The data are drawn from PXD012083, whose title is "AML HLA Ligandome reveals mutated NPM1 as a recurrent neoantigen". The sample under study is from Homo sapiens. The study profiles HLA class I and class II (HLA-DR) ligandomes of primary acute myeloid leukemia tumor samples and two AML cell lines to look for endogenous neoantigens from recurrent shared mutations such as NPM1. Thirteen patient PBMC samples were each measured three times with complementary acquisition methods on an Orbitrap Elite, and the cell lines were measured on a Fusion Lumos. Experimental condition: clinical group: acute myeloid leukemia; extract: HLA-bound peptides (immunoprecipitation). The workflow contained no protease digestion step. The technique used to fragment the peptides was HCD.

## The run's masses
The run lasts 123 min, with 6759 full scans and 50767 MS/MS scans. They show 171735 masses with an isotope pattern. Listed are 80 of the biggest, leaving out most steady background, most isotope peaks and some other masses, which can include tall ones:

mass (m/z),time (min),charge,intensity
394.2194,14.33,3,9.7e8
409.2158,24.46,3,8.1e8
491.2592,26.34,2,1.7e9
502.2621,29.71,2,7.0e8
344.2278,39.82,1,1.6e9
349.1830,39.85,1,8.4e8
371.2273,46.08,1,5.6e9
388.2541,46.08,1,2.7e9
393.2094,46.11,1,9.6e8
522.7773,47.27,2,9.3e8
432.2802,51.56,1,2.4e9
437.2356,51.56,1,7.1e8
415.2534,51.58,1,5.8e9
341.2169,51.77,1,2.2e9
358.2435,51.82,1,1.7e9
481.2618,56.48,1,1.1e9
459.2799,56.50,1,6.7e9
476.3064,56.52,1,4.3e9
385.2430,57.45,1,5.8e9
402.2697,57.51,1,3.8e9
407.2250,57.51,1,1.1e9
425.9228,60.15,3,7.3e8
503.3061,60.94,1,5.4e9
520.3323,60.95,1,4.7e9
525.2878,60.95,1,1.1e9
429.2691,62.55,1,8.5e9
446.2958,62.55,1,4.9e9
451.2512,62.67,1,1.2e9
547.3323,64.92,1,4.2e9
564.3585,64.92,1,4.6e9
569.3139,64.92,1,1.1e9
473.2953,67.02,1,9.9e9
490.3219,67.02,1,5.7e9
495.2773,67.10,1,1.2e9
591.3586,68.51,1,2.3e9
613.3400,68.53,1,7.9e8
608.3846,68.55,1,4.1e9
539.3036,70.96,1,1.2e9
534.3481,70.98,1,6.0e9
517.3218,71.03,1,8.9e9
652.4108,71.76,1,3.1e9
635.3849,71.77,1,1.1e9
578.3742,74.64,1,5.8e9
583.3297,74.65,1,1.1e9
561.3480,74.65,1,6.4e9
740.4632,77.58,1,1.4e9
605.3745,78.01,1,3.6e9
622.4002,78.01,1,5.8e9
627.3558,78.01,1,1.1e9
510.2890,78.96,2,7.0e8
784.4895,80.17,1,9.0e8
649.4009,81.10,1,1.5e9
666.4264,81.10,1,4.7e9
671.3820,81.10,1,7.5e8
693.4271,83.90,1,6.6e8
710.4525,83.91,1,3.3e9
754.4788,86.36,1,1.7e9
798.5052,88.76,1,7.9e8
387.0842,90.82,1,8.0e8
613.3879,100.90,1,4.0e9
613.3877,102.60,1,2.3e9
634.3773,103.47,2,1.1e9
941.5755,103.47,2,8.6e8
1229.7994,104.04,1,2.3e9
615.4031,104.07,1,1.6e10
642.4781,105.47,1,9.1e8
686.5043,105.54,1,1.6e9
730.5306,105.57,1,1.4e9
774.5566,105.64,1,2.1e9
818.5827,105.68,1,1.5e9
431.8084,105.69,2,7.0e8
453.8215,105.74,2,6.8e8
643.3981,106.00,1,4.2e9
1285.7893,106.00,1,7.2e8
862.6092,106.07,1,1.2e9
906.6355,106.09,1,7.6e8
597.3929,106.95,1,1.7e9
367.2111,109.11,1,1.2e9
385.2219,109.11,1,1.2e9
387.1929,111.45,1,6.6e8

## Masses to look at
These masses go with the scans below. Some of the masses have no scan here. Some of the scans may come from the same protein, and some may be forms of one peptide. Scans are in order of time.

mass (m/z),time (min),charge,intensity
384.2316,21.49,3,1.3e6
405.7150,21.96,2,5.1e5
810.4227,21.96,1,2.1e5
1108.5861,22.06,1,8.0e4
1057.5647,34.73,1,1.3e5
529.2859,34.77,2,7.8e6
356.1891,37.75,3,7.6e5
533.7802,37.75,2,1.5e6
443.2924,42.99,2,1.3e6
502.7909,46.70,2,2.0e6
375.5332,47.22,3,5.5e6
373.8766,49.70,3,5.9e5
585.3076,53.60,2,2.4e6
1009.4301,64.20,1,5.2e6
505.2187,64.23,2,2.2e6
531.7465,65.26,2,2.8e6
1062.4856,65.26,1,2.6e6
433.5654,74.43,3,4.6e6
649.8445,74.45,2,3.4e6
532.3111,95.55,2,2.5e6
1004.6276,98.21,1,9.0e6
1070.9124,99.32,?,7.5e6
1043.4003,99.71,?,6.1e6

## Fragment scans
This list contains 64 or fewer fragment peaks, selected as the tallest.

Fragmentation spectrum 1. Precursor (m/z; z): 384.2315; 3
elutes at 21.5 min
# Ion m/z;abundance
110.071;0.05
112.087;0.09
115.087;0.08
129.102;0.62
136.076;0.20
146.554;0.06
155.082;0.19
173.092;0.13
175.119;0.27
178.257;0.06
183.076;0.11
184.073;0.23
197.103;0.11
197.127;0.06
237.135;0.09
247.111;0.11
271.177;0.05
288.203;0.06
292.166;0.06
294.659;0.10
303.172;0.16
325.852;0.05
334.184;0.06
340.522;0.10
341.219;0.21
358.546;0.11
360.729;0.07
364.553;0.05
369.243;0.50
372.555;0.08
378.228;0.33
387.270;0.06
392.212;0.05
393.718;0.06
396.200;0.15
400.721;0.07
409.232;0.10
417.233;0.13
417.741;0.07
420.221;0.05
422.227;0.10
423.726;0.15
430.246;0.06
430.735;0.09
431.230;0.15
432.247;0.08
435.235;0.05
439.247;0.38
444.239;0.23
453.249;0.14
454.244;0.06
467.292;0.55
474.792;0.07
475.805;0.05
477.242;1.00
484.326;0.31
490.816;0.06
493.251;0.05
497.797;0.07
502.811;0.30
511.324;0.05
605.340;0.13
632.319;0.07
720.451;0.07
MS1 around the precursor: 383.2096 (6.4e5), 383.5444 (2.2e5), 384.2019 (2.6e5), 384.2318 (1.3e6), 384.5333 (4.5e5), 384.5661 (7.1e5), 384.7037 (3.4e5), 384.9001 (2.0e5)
Fragment annotation: 175.119 = y1 +R | 288.203 = y2 +L | 387.270 = y3 +V | 484.326 = y4 +P | 369.243 = y6^2 +PR | 475.805 = y8^2 +GR | 511.324 = y9^2 +A | 341.219 = y9^3 | 334.184 = b6^2 | 432.247 = b8^2 +PV | 271.177 = y2-NH3 | 720.451 = y6-NH3 | 360.729 = y6-NH3^2 | 502.811 = y9-NH3^2 | 183.076 = b2-H2O | 396.200 = b4-H2O | 493.251 = b5-H2O | 173.092 = a2 | 378.228 = p-H2O^3 | 112.087 = imm(R-NH3)
What it could be:
  EAGRPRPVLR, very high
Protein: von Hippel-Lindau disease tumor suppressor (VHL, P40337)

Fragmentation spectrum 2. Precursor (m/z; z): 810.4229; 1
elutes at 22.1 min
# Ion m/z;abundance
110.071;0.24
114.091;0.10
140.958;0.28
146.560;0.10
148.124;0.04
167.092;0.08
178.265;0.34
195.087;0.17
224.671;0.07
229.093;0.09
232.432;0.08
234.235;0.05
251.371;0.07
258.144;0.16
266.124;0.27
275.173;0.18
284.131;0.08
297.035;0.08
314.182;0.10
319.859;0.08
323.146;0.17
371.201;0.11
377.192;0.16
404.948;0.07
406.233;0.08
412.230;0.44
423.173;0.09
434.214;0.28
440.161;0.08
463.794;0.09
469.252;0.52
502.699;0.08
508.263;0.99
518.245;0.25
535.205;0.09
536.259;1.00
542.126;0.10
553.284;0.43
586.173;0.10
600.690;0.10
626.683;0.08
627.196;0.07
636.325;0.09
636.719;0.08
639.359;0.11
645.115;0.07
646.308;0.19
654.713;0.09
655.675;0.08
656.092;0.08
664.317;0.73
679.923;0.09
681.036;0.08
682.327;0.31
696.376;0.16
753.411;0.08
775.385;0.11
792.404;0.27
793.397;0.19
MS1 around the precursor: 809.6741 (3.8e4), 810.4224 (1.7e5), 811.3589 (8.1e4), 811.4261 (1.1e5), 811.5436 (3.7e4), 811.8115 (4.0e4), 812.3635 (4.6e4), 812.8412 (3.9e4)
Fragment annotation: 275.173 = y2 +QK | 412.230 = y3 +H | 469.252 = y4 +G | 639.359 = y6 +GI | 696.376 = y7 +G | 229.093 = b4 | 536.259 = b7 +IGH | 664.317 = b8 +Q | 518.245 = b7-H2O | 646.308 = b8-H2O | 508.263 = a7 | 636.325 = a8 | 792.404 = p-H2O | 793.397 = p-NH3 | 167.092 = int(GH-CO) | 195.087 = int(GH) | 266.124 = int(HQ) | 323.146 = int(GHQ) | 110.071 = imm(H)
What it could be:
  GGGGIGHQK, very high
Protein: ETS translocation variant 3 (ETV3, P41162)

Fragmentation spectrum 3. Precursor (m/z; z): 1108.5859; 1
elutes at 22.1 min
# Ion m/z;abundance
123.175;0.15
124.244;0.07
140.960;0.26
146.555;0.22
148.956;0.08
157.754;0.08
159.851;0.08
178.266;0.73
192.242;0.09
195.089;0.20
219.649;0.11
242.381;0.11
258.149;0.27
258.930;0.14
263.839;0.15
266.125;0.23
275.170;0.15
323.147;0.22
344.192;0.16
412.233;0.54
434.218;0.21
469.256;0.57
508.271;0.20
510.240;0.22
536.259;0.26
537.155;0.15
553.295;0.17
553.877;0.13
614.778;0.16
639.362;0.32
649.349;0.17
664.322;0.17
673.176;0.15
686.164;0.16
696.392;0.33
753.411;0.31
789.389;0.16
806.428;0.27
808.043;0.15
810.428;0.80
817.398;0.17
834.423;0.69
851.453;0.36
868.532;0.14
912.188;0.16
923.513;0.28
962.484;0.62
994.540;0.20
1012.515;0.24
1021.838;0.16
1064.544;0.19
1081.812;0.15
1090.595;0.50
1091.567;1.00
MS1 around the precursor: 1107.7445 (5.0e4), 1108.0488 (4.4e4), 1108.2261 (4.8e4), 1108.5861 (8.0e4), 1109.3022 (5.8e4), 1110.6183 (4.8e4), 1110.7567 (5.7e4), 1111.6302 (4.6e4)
Against scan 2, the neutral mass is about 298.16 Da heavier. Shared peaks include that scan's y2, y3, y4, y6 and y7. Shifted by that mass: that scan's b7 to 834.423 (b10 here), b8 to 962.484 (b11 here).
Fragment annotation: 275.170 = y2 +QK | 412.233 = y3 +H | 469.256 = y4 +G | 639.362 = y6 +GI | 696.392 = y7 +G | 753.411 = y8 +G | 810.428 = y9 +G | 923.513 = y10 +I | 994.540 = y11 +A | 834.423 = b10 | 962.484 = b11 +Q | 510.240 = b7-NH3 | 817.398 = b10-NH3 | 806.428 = a10 | 1090.595 = p-H2O | 1091.567 = p-NH3 | 195.089 = int(GH) | 266.125 = int(HQ) | 323.147 = int(GHQ)
What it could be:
  NAIGGGGIGHQK, very high
Protein: ETS translocation variant 3 (ETV3, P41162)

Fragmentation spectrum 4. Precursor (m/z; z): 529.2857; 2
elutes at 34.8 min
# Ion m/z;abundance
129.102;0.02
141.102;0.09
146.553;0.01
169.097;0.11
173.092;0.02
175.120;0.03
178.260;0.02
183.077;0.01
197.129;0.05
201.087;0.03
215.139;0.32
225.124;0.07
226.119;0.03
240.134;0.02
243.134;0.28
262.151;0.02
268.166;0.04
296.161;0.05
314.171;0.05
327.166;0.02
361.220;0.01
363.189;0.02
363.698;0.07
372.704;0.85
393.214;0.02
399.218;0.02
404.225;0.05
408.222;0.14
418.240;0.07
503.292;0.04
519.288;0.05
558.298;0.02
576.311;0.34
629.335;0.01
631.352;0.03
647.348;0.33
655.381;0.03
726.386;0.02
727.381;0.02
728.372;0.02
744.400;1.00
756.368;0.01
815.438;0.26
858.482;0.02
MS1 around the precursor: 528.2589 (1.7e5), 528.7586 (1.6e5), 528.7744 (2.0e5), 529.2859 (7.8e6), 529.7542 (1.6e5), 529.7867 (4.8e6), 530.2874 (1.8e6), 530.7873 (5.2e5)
Fragment annotation: 175.120 = y1 +R | 262.151 = y2 +S | 361.220 = y3 +V | 418.240 = y4 +G | 519.288 = y5 +T | 576.311 = y6 +G | 647.348 = y7 +A | 744.400 = y8 +P | 372.704 = y8^2 | 815.438 = y9 +A | 408.222 = y9^2 | 243.134 = b2 +EL | 314.171 = b3 +A | 558.298 = y6-H2O | 629.335 = y7-H2O | 726.386 = y8-H2O | 727.381 = y8-NH3 | 363.698 = y8-H2O^2 | 399.218 = y9-H2O^2 | 225.124 = b2-H2O | 296.161 = b3-H2O | 393.214 = b4-H2O | 215.139 = a2 | 141.102 = int(AP-CO) | 169.097 = int(AP) | 226.119 = int(PAG) | 240.134 = int(APA) | 327.166 = int(PAGT)
What it could be:
  ELAPAGTGVSR, very high
Protein: Amyloid beta precursor like protein 1 (APLP1, P51693)
Looks chimeric with: EALNQVTQR, 2+, precursor 529.78. Ions: 201.087 = b2 | 404.225 = y3 | 503.292 = y4 | 631.352 = y5 | 858.482 = y7

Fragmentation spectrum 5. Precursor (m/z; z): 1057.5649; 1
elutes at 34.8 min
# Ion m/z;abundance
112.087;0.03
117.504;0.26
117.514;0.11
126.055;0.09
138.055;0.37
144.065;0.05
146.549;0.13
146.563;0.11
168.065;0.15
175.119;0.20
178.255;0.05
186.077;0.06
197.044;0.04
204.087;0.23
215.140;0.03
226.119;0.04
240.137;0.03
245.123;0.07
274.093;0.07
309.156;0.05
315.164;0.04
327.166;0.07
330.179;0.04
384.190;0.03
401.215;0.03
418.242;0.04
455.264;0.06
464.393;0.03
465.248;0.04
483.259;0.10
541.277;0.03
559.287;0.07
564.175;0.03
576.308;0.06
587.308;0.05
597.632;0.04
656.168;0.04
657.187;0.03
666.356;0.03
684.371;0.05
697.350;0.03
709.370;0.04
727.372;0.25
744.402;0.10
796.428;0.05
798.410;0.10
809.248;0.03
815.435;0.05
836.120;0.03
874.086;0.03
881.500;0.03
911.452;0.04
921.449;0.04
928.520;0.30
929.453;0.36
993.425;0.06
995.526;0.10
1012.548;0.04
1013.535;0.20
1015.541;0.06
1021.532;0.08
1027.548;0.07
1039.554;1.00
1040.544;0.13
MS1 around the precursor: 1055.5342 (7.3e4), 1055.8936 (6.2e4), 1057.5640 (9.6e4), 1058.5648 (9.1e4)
Same neutral mass as scan 4, in a different charge state and at about the same time. Shared peaks include that scan's y1, y4, y6, y8 and y9.
Fragment annotation: 175.119 = y1 +R | 418.242 = y4 +GVS | 576.308 = y6 +GT | 744.402 = y8 +PA | 815.435 = y9 +A | 928.520 = y10 +L | 697.350 = b8 | 796.428 = b9 +V | 559.287 = y6-NH3 | 727.372 = y8-NH3 | 798.410 = y9-NH3 | 215.140 = a2 | 1039.554 = p-H2O | 1040.544 = p-NH3 | 226.119 = int(PAG) | 240.137 = int(APA) | 315.164 = int(GTGV) | 327.166 = int(PAGT) | 384.190 = int(PAGTG) | 483.259 = int(PAGTGV) | 112.087 = imm(R-NH3)
What it could be:
  ELAPAGTGVSR, very high
Protein: Amyloid beta precursor like protein 1 (APLP1, P51693)

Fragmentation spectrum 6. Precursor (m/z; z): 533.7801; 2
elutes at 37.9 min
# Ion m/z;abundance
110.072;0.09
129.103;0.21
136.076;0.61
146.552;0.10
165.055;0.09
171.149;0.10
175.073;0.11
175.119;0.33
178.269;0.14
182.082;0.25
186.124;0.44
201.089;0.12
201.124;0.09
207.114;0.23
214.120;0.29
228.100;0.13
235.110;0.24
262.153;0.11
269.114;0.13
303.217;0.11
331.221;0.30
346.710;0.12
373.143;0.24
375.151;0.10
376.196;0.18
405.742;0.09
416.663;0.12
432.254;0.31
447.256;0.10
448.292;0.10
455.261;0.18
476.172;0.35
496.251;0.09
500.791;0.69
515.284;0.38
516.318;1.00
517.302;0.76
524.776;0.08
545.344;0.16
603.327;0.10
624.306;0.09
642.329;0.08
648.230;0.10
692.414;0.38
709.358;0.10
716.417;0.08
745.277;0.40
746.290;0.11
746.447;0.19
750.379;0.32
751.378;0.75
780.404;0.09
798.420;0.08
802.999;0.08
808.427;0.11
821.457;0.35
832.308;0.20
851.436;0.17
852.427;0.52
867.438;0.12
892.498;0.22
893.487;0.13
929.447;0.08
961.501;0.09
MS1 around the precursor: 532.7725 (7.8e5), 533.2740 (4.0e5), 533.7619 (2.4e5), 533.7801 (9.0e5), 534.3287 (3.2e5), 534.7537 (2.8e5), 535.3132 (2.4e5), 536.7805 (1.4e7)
Fragment annotation: 175.119 = y1 +R | 303.217 = y2 +K | 432.254 = y3 +E | 545.344 = y4 +L | 692.414 = y5 +F | 346.710 = y5^2 | 821.457 = y6 +E | 892.498 = y7 +A | 175.073 = b2 +SS | 375.151 = b4 +AE | 228.100 = b3-H2O | 524.776 = p-H2O^2
What it could be:
  SSAEFLEKR, very high
Protein: Sorting nexin-1 (SNX1, Q13596)

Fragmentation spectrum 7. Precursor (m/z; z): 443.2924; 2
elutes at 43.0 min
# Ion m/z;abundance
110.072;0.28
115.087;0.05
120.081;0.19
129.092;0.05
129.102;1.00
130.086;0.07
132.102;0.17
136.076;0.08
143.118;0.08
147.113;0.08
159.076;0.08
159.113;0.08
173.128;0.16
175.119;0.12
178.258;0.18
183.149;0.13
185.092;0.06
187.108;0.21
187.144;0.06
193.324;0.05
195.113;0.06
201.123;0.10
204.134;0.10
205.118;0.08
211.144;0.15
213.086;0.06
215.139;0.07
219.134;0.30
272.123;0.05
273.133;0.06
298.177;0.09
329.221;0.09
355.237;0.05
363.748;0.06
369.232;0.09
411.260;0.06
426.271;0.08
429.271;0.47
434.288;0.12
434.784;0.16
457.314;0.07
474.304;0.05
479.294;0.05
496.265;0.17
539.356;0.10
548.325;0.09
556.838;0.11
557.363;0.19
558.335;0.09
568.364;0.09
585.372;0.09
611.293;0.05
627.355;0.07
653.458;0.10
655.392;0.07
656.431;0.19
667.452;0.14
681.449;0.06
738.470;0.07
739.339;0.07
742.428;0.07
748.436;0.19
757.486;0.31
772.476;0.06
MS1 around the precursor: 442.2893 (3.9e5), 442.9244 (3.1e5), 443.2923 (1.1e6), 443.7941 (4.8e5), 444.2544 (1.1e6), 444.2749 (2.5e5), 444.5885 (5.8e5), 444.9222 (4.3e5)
Fragment annotation: 132.102 = y1 +L | 219.134 = y2 +S | 429.271 = y4 +PL | 557.363 = y5 +K | 656.431 = y6 +V | 757.486 = y7 +T | 329.221 = b3 +KTV | 457.314 = b4 +K | 667.452 = b6 +PL | 201.123 = y2-H2O | 411.260 = y4-H2O | 539.356 = y5-H2O | 369.232 = b7-NH3^2 | 434.288 = p-H2O^2 | 434.784 = p-NH3^2 | 298.177 = int(PLS) | 426.271 = int(TVKP)
What it could be:
  KTVKPLSL, very high
Protein: Rab3 GTPase-activating protein non-catalytic subunit (RAB3GAP2, Q9H2M9)

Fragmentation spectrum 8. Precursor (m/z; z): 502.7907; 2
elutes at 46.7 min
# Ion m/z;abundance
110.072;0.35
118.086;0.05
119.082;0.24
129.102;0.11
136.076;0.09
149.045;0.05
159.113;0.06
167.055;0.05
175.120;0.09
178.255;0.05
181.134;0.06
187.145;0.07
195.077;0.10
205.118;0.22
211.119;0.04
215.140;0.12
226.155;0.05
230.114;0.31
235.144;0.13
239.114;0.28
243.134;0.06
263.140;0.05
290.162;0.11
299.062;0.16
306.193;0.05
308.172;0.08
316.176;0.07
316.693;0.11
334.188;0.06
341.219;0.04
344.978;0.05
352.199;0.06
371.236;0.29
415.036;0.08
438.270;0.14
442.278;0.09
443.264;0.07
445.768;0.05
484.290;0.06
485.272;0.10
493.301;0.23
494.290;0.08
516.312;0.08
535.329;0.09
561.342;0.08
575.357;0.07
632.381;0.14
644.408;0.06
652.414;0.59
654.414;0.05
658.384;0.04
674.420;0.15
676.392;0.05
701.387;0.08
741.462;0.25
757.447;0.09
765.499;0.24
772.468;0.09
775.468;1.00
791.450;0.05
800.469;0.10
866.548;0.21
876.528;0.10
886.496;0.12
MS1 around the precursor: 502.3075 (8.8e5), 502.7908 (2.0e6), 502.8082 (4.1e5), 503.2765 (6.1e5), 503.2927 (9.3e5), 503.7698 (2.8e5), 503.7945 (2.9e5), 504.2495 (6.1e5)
Fragment annotation: 118.086 = y1 +V | 205.118 = y2 +S | 674.420 = y6 | 775.468 = y7 +T | 230.114 = b2 +TQ | 800.469 = b7 | 886.496 = y8-NH3 | 443.264 = y8-H2O^2 | 772.468 = a7
What it could be:
  TQTIRTVSV, very high
Protein: Microtubule cross-linking factor 2 (MTCL2, O94964)

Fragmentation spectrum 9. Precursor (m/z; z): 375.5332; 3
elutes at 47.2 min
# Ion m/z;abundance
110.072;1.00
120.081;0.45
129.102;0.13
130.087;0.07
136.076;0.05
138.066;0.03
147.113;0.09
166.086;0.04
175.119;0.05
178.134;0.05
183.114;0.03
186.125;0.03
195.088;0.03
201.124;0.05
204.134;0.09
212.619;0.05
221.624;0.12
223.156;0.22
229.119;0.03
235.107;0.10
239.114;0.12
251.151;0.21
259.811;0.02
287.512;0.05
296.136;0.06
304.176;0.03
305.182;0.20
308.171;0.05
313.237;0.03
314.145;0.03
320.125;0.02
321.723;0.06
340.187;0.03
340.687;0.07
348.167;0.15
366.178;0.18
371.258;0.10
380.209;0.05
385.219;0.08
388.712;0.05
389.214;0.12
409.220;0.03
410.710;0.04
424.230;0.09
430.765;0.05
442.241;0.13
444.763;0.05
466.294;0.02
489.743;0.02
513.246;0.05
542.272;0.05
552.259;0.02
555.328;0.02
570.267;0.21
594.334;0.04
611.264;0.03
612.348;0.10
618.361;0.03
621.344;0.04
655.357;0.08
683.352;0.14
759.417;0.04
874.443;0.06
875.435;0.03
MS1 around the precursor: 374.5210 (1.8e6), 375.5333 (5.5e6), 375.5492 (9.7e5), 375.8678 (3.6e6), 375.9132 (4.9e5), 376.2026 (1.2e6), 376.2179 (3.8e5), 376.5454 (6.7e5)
Fragment annotation: 570.267 = y4 | 683.352 = y5 +I | 442.241 = b4 | 221.624 = b4^2 | 555.328 = b5 +I | 138.066 = y1-H2O | 251.151 = y2-H2O | 366.178 = y3-H2O | 552.259 = y4-H2O | 424.230 = b4-H2O | 212.619 = b4-H2O^2 | 385.219 = int(EVR) | 110.072 = imm(H)
What it could be:
  GEVRIWDLH, moderate
Protein: Activating molecule in BECN1-regulated autophagy protein 1 (AMBRA1, Q9C0C7), if the peptide is right

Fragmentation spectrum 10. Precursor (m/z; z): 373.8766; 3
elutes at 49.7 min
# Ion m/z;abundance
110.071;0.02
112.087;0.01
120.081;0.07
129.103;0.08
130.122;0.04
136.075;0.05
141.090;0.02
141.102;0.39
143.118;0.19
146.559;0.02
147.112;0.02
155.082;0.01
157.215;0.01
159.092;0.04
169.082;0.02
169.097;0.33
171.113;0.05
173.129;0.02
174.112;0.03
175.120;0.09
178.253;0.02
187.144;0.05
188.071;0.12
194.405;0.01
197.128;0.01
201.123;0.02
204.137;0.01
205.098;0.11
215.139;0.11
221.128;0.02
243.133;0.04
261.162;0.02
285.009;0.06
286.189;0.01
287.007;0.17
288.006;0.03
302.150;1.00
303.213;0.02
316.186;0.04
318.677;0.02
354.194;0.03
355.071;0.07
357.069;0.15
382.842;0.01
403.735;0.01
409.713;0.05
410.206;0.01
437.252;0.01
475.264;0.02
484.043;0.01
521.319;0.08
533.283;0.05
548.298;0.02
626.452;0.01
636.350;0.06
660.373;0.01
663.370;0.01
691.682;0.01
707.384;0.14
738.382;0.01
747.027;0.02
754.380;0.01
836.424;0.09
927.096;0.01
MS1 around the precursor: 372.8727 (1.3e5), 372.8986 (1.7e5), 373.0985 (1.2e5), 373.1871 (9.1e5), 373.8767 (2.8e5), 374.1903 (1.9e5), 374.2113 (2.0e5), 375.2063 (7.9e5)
Fragment annotation: 175.120 = y1 +R | 303.213 = y2 +K | 521.319 = y4 +FA | 261.162 = y4^2 | 636.350 = y5 +D | 318.677 = y5^2 | 707.384 = y6 +A | 354.194 = y6^2 | 836.424 = y7 +E | 475.264 = y8^2 +L | 171.113 = b2 +AV | 286.189 = y2-NH3 | 409.713 = y7-H2O^2 | 410.206 = y7-NH3^2 | 143.118 = a2 | 112.087 = imm(R-NH3) | 120.081 = imm(F)
What it could be:
  AVLEADFAKR, very high
Protein: Proteasome subunit beta type-7 (PSMB7, Q99436)

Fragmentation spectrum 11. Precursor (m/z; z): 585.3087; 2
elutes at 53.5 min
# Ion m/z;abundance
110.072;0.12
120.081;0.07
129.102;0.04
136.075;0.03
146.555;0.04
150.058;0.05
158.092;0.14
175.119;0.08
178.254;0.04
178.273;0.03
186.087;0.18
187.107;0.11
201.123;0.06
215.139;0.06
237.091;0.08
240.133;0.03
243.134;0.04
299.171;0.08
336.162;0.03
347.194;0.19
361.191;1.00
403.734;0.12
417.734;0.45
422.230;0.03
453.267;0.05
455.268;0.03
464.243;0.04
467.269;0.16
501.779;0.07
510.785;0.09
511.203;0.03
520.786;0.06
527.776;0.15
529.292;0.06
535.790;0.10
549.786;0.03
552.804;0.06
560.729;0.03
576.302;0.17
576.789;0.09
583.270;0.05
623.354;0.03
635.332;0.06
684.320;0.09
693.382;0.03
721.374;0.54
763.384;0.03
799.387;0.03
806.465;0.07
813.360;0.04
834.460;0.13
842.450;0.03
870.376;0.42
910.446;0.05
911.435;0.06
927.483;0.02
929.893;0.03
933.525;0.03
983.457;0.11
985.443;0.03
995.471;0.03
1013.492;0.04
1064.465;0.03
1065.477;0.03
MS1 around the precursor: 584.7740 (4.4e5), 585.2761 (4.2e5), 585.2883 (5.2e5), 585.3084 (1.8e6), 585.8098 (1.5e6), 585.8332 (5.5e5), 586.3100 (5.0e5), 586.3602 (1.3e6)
Fragment annotation: 150.058 = y1 +M | 237.091 = y2 +S | 336.162 = y3 +V | 455.268 = b4 | 721.374 = b6 +EH | 361.191 = b6^2 | 834.460 = b7 +I | 417.734 = b7^2 | 933.525 = b8 +V | 467.269 = b8^2 | 510.785 = b9^2 +S | 501.779 = b9-H2O^2 | 693.382 = a6 | 806.465 = a7 | 576.302 = p-H2O^2 | 576.789 = p-NH3^2 | 187.107 = int(VS) | 110.072 = imm(H)
What it could be:
  NRLAEHIVSM, high
Protein: Ubiquitin carboxyl-terminal hydrolase 34 (USP34, Q70CQ2)

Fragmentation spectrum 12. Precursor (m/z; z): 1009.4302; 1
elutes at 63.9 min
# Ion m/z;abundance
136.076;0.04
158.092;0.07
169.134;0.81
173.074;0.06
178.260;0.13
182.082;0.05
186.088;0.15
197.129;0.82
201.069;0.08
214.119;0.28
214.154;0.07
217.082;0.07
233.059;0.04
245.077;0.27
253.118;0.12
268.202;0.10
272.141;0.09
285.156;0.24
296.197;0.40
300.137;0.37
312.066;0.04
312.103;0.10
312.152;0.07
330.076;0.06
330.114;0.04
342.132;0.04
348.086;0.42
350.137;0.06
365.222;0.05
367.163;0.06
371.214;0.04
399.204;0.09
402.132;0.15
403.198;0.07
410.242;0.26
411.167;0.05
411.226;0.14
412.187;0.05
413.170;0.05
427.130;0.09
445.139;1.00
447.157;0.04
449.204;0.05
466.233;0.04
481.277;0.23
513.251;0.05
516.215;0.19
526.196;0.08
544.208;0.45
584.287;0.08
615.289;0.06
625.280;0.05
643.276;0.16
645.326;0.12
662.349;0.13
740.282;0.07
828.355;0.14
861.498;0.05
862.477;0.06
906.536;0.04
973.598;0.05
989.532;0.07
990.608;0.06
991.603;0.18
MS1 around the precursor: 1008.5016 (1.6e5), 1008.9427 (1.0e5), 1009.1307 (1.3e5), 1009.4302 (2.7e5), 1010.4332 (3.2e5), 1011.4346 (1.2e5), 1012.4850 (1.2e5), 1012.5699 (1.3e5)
Fragment annotation: 182.082 = y1 +Y | 253.118 = y2 +A | 367.163 = y3 +N | 466.233 = y4 +V | 662.349 = y6 +PV | 245.077 = b2 +DE | 348.086 = b3 +C | 445.139 = b4 +P | 544.208 = b5 +V | 643.276 = b6 +V | 828.355 = b8 +NA | 449.204 = y4-NH3 | 645.326 = y6-NH3 | 427.130 = b4-H2O | 526.196 = b5-H2O | 217.082 = a2 | 516.215 = a5 | 285.156 = int(VNA) | 296.197 = int(PVV) | 300.137 = int(CPV) | 312.103 = int(ECP-H2O) | 330.114 = int(ECP) | 399.204 = int(CPVV) | 410.242 = int(PVVN) | 481.277 = int(PVVNA) | 136.076 = imm(Y)
What it could be:
  DECPVVNAY, very high
Protein: Condensin complex subunit 3 (NCAPG, Q9BPX3)

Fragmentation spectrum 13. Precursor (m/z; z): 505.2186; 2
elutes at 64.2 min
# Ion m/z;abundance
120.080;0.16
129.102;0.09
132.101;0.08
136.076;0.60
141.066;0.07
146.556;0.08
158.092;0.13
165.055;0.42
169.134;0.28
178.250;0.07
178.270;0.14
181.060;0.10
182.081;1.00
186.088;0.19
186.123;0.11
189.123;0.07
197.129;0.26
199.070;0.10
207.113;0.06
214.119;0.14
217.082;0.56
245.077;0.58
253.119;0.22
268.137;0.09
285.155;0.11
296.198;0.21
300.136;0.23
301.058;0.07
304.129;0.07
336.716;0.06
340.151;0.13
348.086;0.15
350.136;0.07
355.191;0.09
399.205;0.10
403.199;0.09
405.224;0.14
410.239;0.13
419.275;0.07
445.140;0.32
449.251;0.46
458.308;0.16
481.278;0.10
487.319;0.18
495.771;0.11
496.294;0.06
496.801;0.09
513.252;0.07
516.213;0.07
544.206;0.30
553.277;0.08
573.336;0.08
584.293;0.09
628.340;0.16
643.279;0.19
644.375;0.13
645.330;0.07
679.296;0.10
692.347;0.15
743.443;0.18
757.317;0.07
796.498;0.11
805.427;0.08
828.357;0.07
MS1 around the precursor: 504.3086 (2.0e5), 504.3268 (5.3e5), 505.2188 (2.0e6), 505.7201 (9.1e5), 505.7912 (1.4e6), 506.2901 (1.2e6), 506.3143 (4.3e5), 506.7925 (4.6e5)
The same neutral mass as scan 12, in a different charge state and at about the same time. Shared peaks include that scan's b2, b3, b4, b5, b6, b8, y1 and y2.
Fragment annotation: 182.081 = y1 +Y | 253.119 = y2 +A | 245.077 = b2 +DE | 348.086 = b3 +C | 445.140 = b4 +P | 544.206 = b5 +V | 643.279 = b6 +V | 757.317 = b7 +N | 828.357 = b8 +A | 350.136 = y3-NH3 | 645.330 = y6-NH3 | 217.082 = a2 | 516.213 = a5 | 285.155 = int(VNA) | 296.198 = int(PVV) | 300.136 = int(CPV) | 399.205 = int(CPVV) | 410.239 = int(PVVN) | 481.278 = int(PVVNA) | 136.076 = imm(Y)
What it could be:
  DECPVVNAY, very high
Protein: Condensin complex subunit 3 (NCAPG, Q9BPX3)

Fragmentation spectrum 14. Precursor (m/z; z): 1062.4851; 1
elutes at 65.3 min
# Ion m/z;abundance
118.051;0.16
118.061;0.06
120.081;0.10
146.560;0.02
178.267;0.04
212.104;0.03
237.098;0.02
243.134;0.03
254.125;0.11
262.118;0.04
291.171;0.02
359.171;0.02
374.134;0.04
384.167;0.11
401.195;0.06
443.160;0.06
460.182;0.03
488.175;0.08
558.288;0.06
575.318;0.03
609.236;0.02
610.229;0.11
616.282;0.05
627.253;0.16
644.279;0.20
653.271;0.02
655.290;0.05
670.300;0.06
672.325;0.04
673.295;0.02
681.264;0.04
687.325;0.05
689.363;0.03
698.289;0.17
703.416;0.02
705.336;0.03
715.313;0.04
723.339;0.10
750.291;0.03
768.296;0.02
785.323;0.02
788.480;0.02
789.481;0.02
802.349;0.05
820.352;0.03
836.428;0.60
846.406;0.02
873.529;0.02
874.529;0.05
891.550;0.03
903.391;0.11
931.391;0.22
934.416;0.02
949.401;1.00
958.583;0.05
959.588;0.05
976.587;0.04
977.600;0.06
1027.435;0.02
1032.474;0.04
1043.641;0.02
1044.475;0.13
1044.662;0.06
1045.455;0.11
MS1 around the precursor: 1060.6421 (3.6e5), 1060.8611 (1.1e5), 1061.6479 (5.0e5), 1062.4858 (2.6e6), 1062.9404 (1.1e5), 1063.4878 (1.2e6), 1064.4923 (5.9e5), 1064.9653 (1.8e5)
Fragment annotation: 575.318 = y5 | 689.363 = y6 +N | 836.428 = y7 +F | 374.134 = b3 +[Gln->pyro-Glu]-QDF | 488.175 = b4 +N | 644.279 = b5 +R | 715.313 = b6 +A | 802.349 = b7 +S | 931.391 = b8 +E | 243.134 = y2-H2O | 401.195 = y4-H2O | 558.288 = y5-NH3 | 672.325 = y6-NH3 | 934.416 = y8-NH3 | 627.253 = b5-NH3 | 698.289 = b6-NH3 | 785.323 = b7-NH3 | 460.182 = a4 | 616.282 = a5 | 687.325 = a6 | 903.391 = a8 | 1044.475 = p-H2O | 1045.455 = p-NH3 | 262.118 = int(FN) | 120.081 = imm(F)
What it could be:
  [Gln->pyro-Glu]-QDFNRASEL, very high
Protein: Condensin complex subunit 3 (NCAPG, Q9BPX3)

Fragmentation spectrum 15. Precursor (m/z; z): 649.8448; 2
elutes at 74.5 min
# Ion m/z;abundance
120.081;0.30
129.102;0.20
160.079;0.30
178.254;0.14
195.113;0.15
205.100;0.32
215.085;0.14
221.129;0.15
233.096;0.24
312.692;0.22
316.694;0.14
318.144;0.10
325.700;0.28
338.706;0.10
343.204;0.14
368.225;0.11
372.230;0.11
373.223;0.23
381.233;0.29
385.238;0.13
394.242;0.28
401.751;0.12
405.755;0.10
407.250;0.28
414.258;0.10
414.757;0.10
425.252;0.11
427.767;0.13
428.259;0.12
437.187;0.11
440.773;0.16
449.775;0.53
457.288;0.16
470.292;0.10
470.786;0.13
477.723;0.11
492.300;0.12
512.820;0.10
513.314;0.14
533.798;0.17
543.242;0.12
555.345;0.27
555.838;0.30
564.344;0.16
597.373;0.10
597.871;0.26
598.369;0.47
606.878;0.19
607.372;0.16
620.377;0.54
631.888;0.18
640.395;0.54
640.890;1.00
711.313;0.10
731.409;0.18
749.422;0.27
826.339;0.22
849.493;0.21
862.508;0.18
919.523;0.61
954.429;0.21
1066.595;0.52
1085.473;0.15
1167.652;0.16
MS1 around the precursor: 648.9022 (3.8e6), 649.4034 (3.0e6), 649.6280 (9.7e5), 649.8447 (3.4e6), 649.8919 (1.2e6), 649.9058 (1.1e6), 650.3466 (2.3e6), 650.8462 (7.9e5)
Fragment annotation: 620.377 = y5 | 749.422 = y6 +E | 862.508 = y7 +I | 919.523 = y8 +G | 1066.595 = y9 +F | 533.798 = y9^2 | 1167.652 = y10 +T | 233.096 = b2 +MT | 437.187 = b4 +FG | 129.102 = y1-H2O | 731.409 = y6-H2O | 215.085 = b2-H2O | 205.100 = a2 | 373.223 = int(PFK) | 120.081 = imm(F)
What it could be:
  MTFGIEPFKTK, very high
Protein: Condensin complex subunit 3 (NCAPG, Q9BPX3)

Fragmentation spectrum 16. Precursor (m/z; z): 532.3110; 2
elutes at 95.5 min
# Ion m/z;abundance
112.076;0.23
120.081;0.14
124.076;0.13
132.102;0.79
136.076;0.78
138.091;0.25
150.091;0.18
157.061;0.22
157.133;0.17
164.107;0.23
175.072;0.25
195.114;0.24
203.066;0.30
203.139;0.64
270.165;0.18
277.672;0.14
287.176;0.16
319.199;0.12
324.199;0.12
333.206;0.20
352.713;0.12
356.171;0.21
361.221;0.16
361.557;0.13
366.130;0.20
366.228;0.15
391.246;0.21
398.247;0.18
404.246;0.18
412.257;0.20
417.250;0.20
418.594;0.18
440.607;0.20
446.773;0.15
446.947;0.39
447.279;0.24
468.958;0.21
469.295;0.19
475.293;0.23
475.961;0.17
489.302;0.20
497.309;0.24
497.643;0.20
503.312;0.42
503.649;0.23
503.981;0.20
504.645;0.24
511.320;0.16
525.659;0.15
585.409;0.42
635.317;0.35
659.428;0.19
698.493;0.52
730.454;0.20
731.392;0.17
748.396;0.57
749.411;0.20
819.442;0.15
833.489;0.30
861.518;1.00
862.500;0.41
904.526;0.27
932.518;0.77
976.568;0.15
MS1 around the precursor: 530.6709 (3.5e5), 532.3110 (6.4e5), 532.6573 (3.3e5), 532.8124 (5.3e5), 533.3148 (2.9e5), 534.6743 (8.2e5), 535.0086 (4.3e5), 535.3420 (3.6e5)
Fragment annotation: 132.102 = y1 +I | 203.139 = y2 +A | 585.409 = y5 +RLL | 698.493 = y6 +I | 203.066 = b2 +SD | 366.130 = b3 +Y | 635.317 = b5 +IR | 748.396 = b6 +L | 932.518 = b8 +LA | 175.072 = a2 | 904.526 = a8 | 136.076 = imm(Y)
What it could be:
  SDYIRLLAI, very high
Protein: Sorting nexin-1 (SNX1, Q13596)

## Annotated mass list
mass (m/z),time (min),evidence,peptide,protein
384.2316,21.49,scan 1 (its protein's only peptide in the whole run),EAGRPRPVLR,VHL (rests on one peptide)
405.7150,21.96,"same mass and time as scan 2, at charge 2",GGGGIGHQK,ETV3
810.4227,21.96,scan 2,GGGGIGHQK,ETV3
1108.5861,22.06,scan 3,NAIGGGGIGHQK,ETV3
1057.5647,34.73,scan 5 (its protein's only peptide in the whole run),ELAPAGTGVSR,APLP1 (rests on one peptide)
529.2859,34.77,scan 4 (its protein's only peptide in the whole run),ELAPAGTGVSR,APLP1 (rests on one peptide)
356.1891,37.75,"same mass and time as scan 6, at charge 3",SSAEFLEKR,SNX1
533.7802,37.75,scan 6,SSAEFLEKR,SNX1
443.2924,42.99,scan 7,KTVKPLSL,RAB3GAP2
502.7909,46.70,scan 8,TQTIRTVSV,MTCL2
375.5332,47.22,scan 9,GEVRIWDLH (uncertain),"AMBRA1, if the peptide is right"
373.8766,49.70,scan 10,AVLEADFAKR,PSMB7
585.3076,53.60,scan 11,NRLAEHIVSM,USP34
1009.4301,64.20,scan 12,DECPVVNAY,NCAPG
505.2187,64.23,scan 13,DECPVVNAY,NCAPG
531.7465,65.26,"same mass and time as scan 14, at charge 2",[Gln->pyro-Glu]-QDFNRASEL,NCAPG
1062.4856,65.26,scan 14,[Gln->pyro-Glu]-QDFNRASEL,NCAPG
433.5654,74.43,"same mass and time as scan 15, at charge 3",MTFGIEPFKTK,NCAPG
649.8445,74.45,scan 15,MTFGIEPFKTK,NCAPG
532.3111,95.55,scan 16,SDYIRLLAI,SNX1
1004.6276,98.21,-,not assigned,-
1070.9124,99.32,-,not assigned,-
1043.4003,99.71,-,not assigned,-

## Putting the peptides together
- Scans 2 and 3: 2 peptides of ETS translocation variant 3 (ETV3, P41162). These scans cover residues 213-224 of its 512 residues.
- Scans 6 and 16: 2 peptides of Sorting nexin-1 (SNX1, Q13596). These scans cover residues 230-238 and 397-405 of its 522 residues.
- Scans 12, 13, 14 and 15: 3 peptides of Condensin complex subunit 3 (NCAPG, Q9BPX3). These scans cover residues 175-183, 513-521 and 650-660 of its 1015 residues.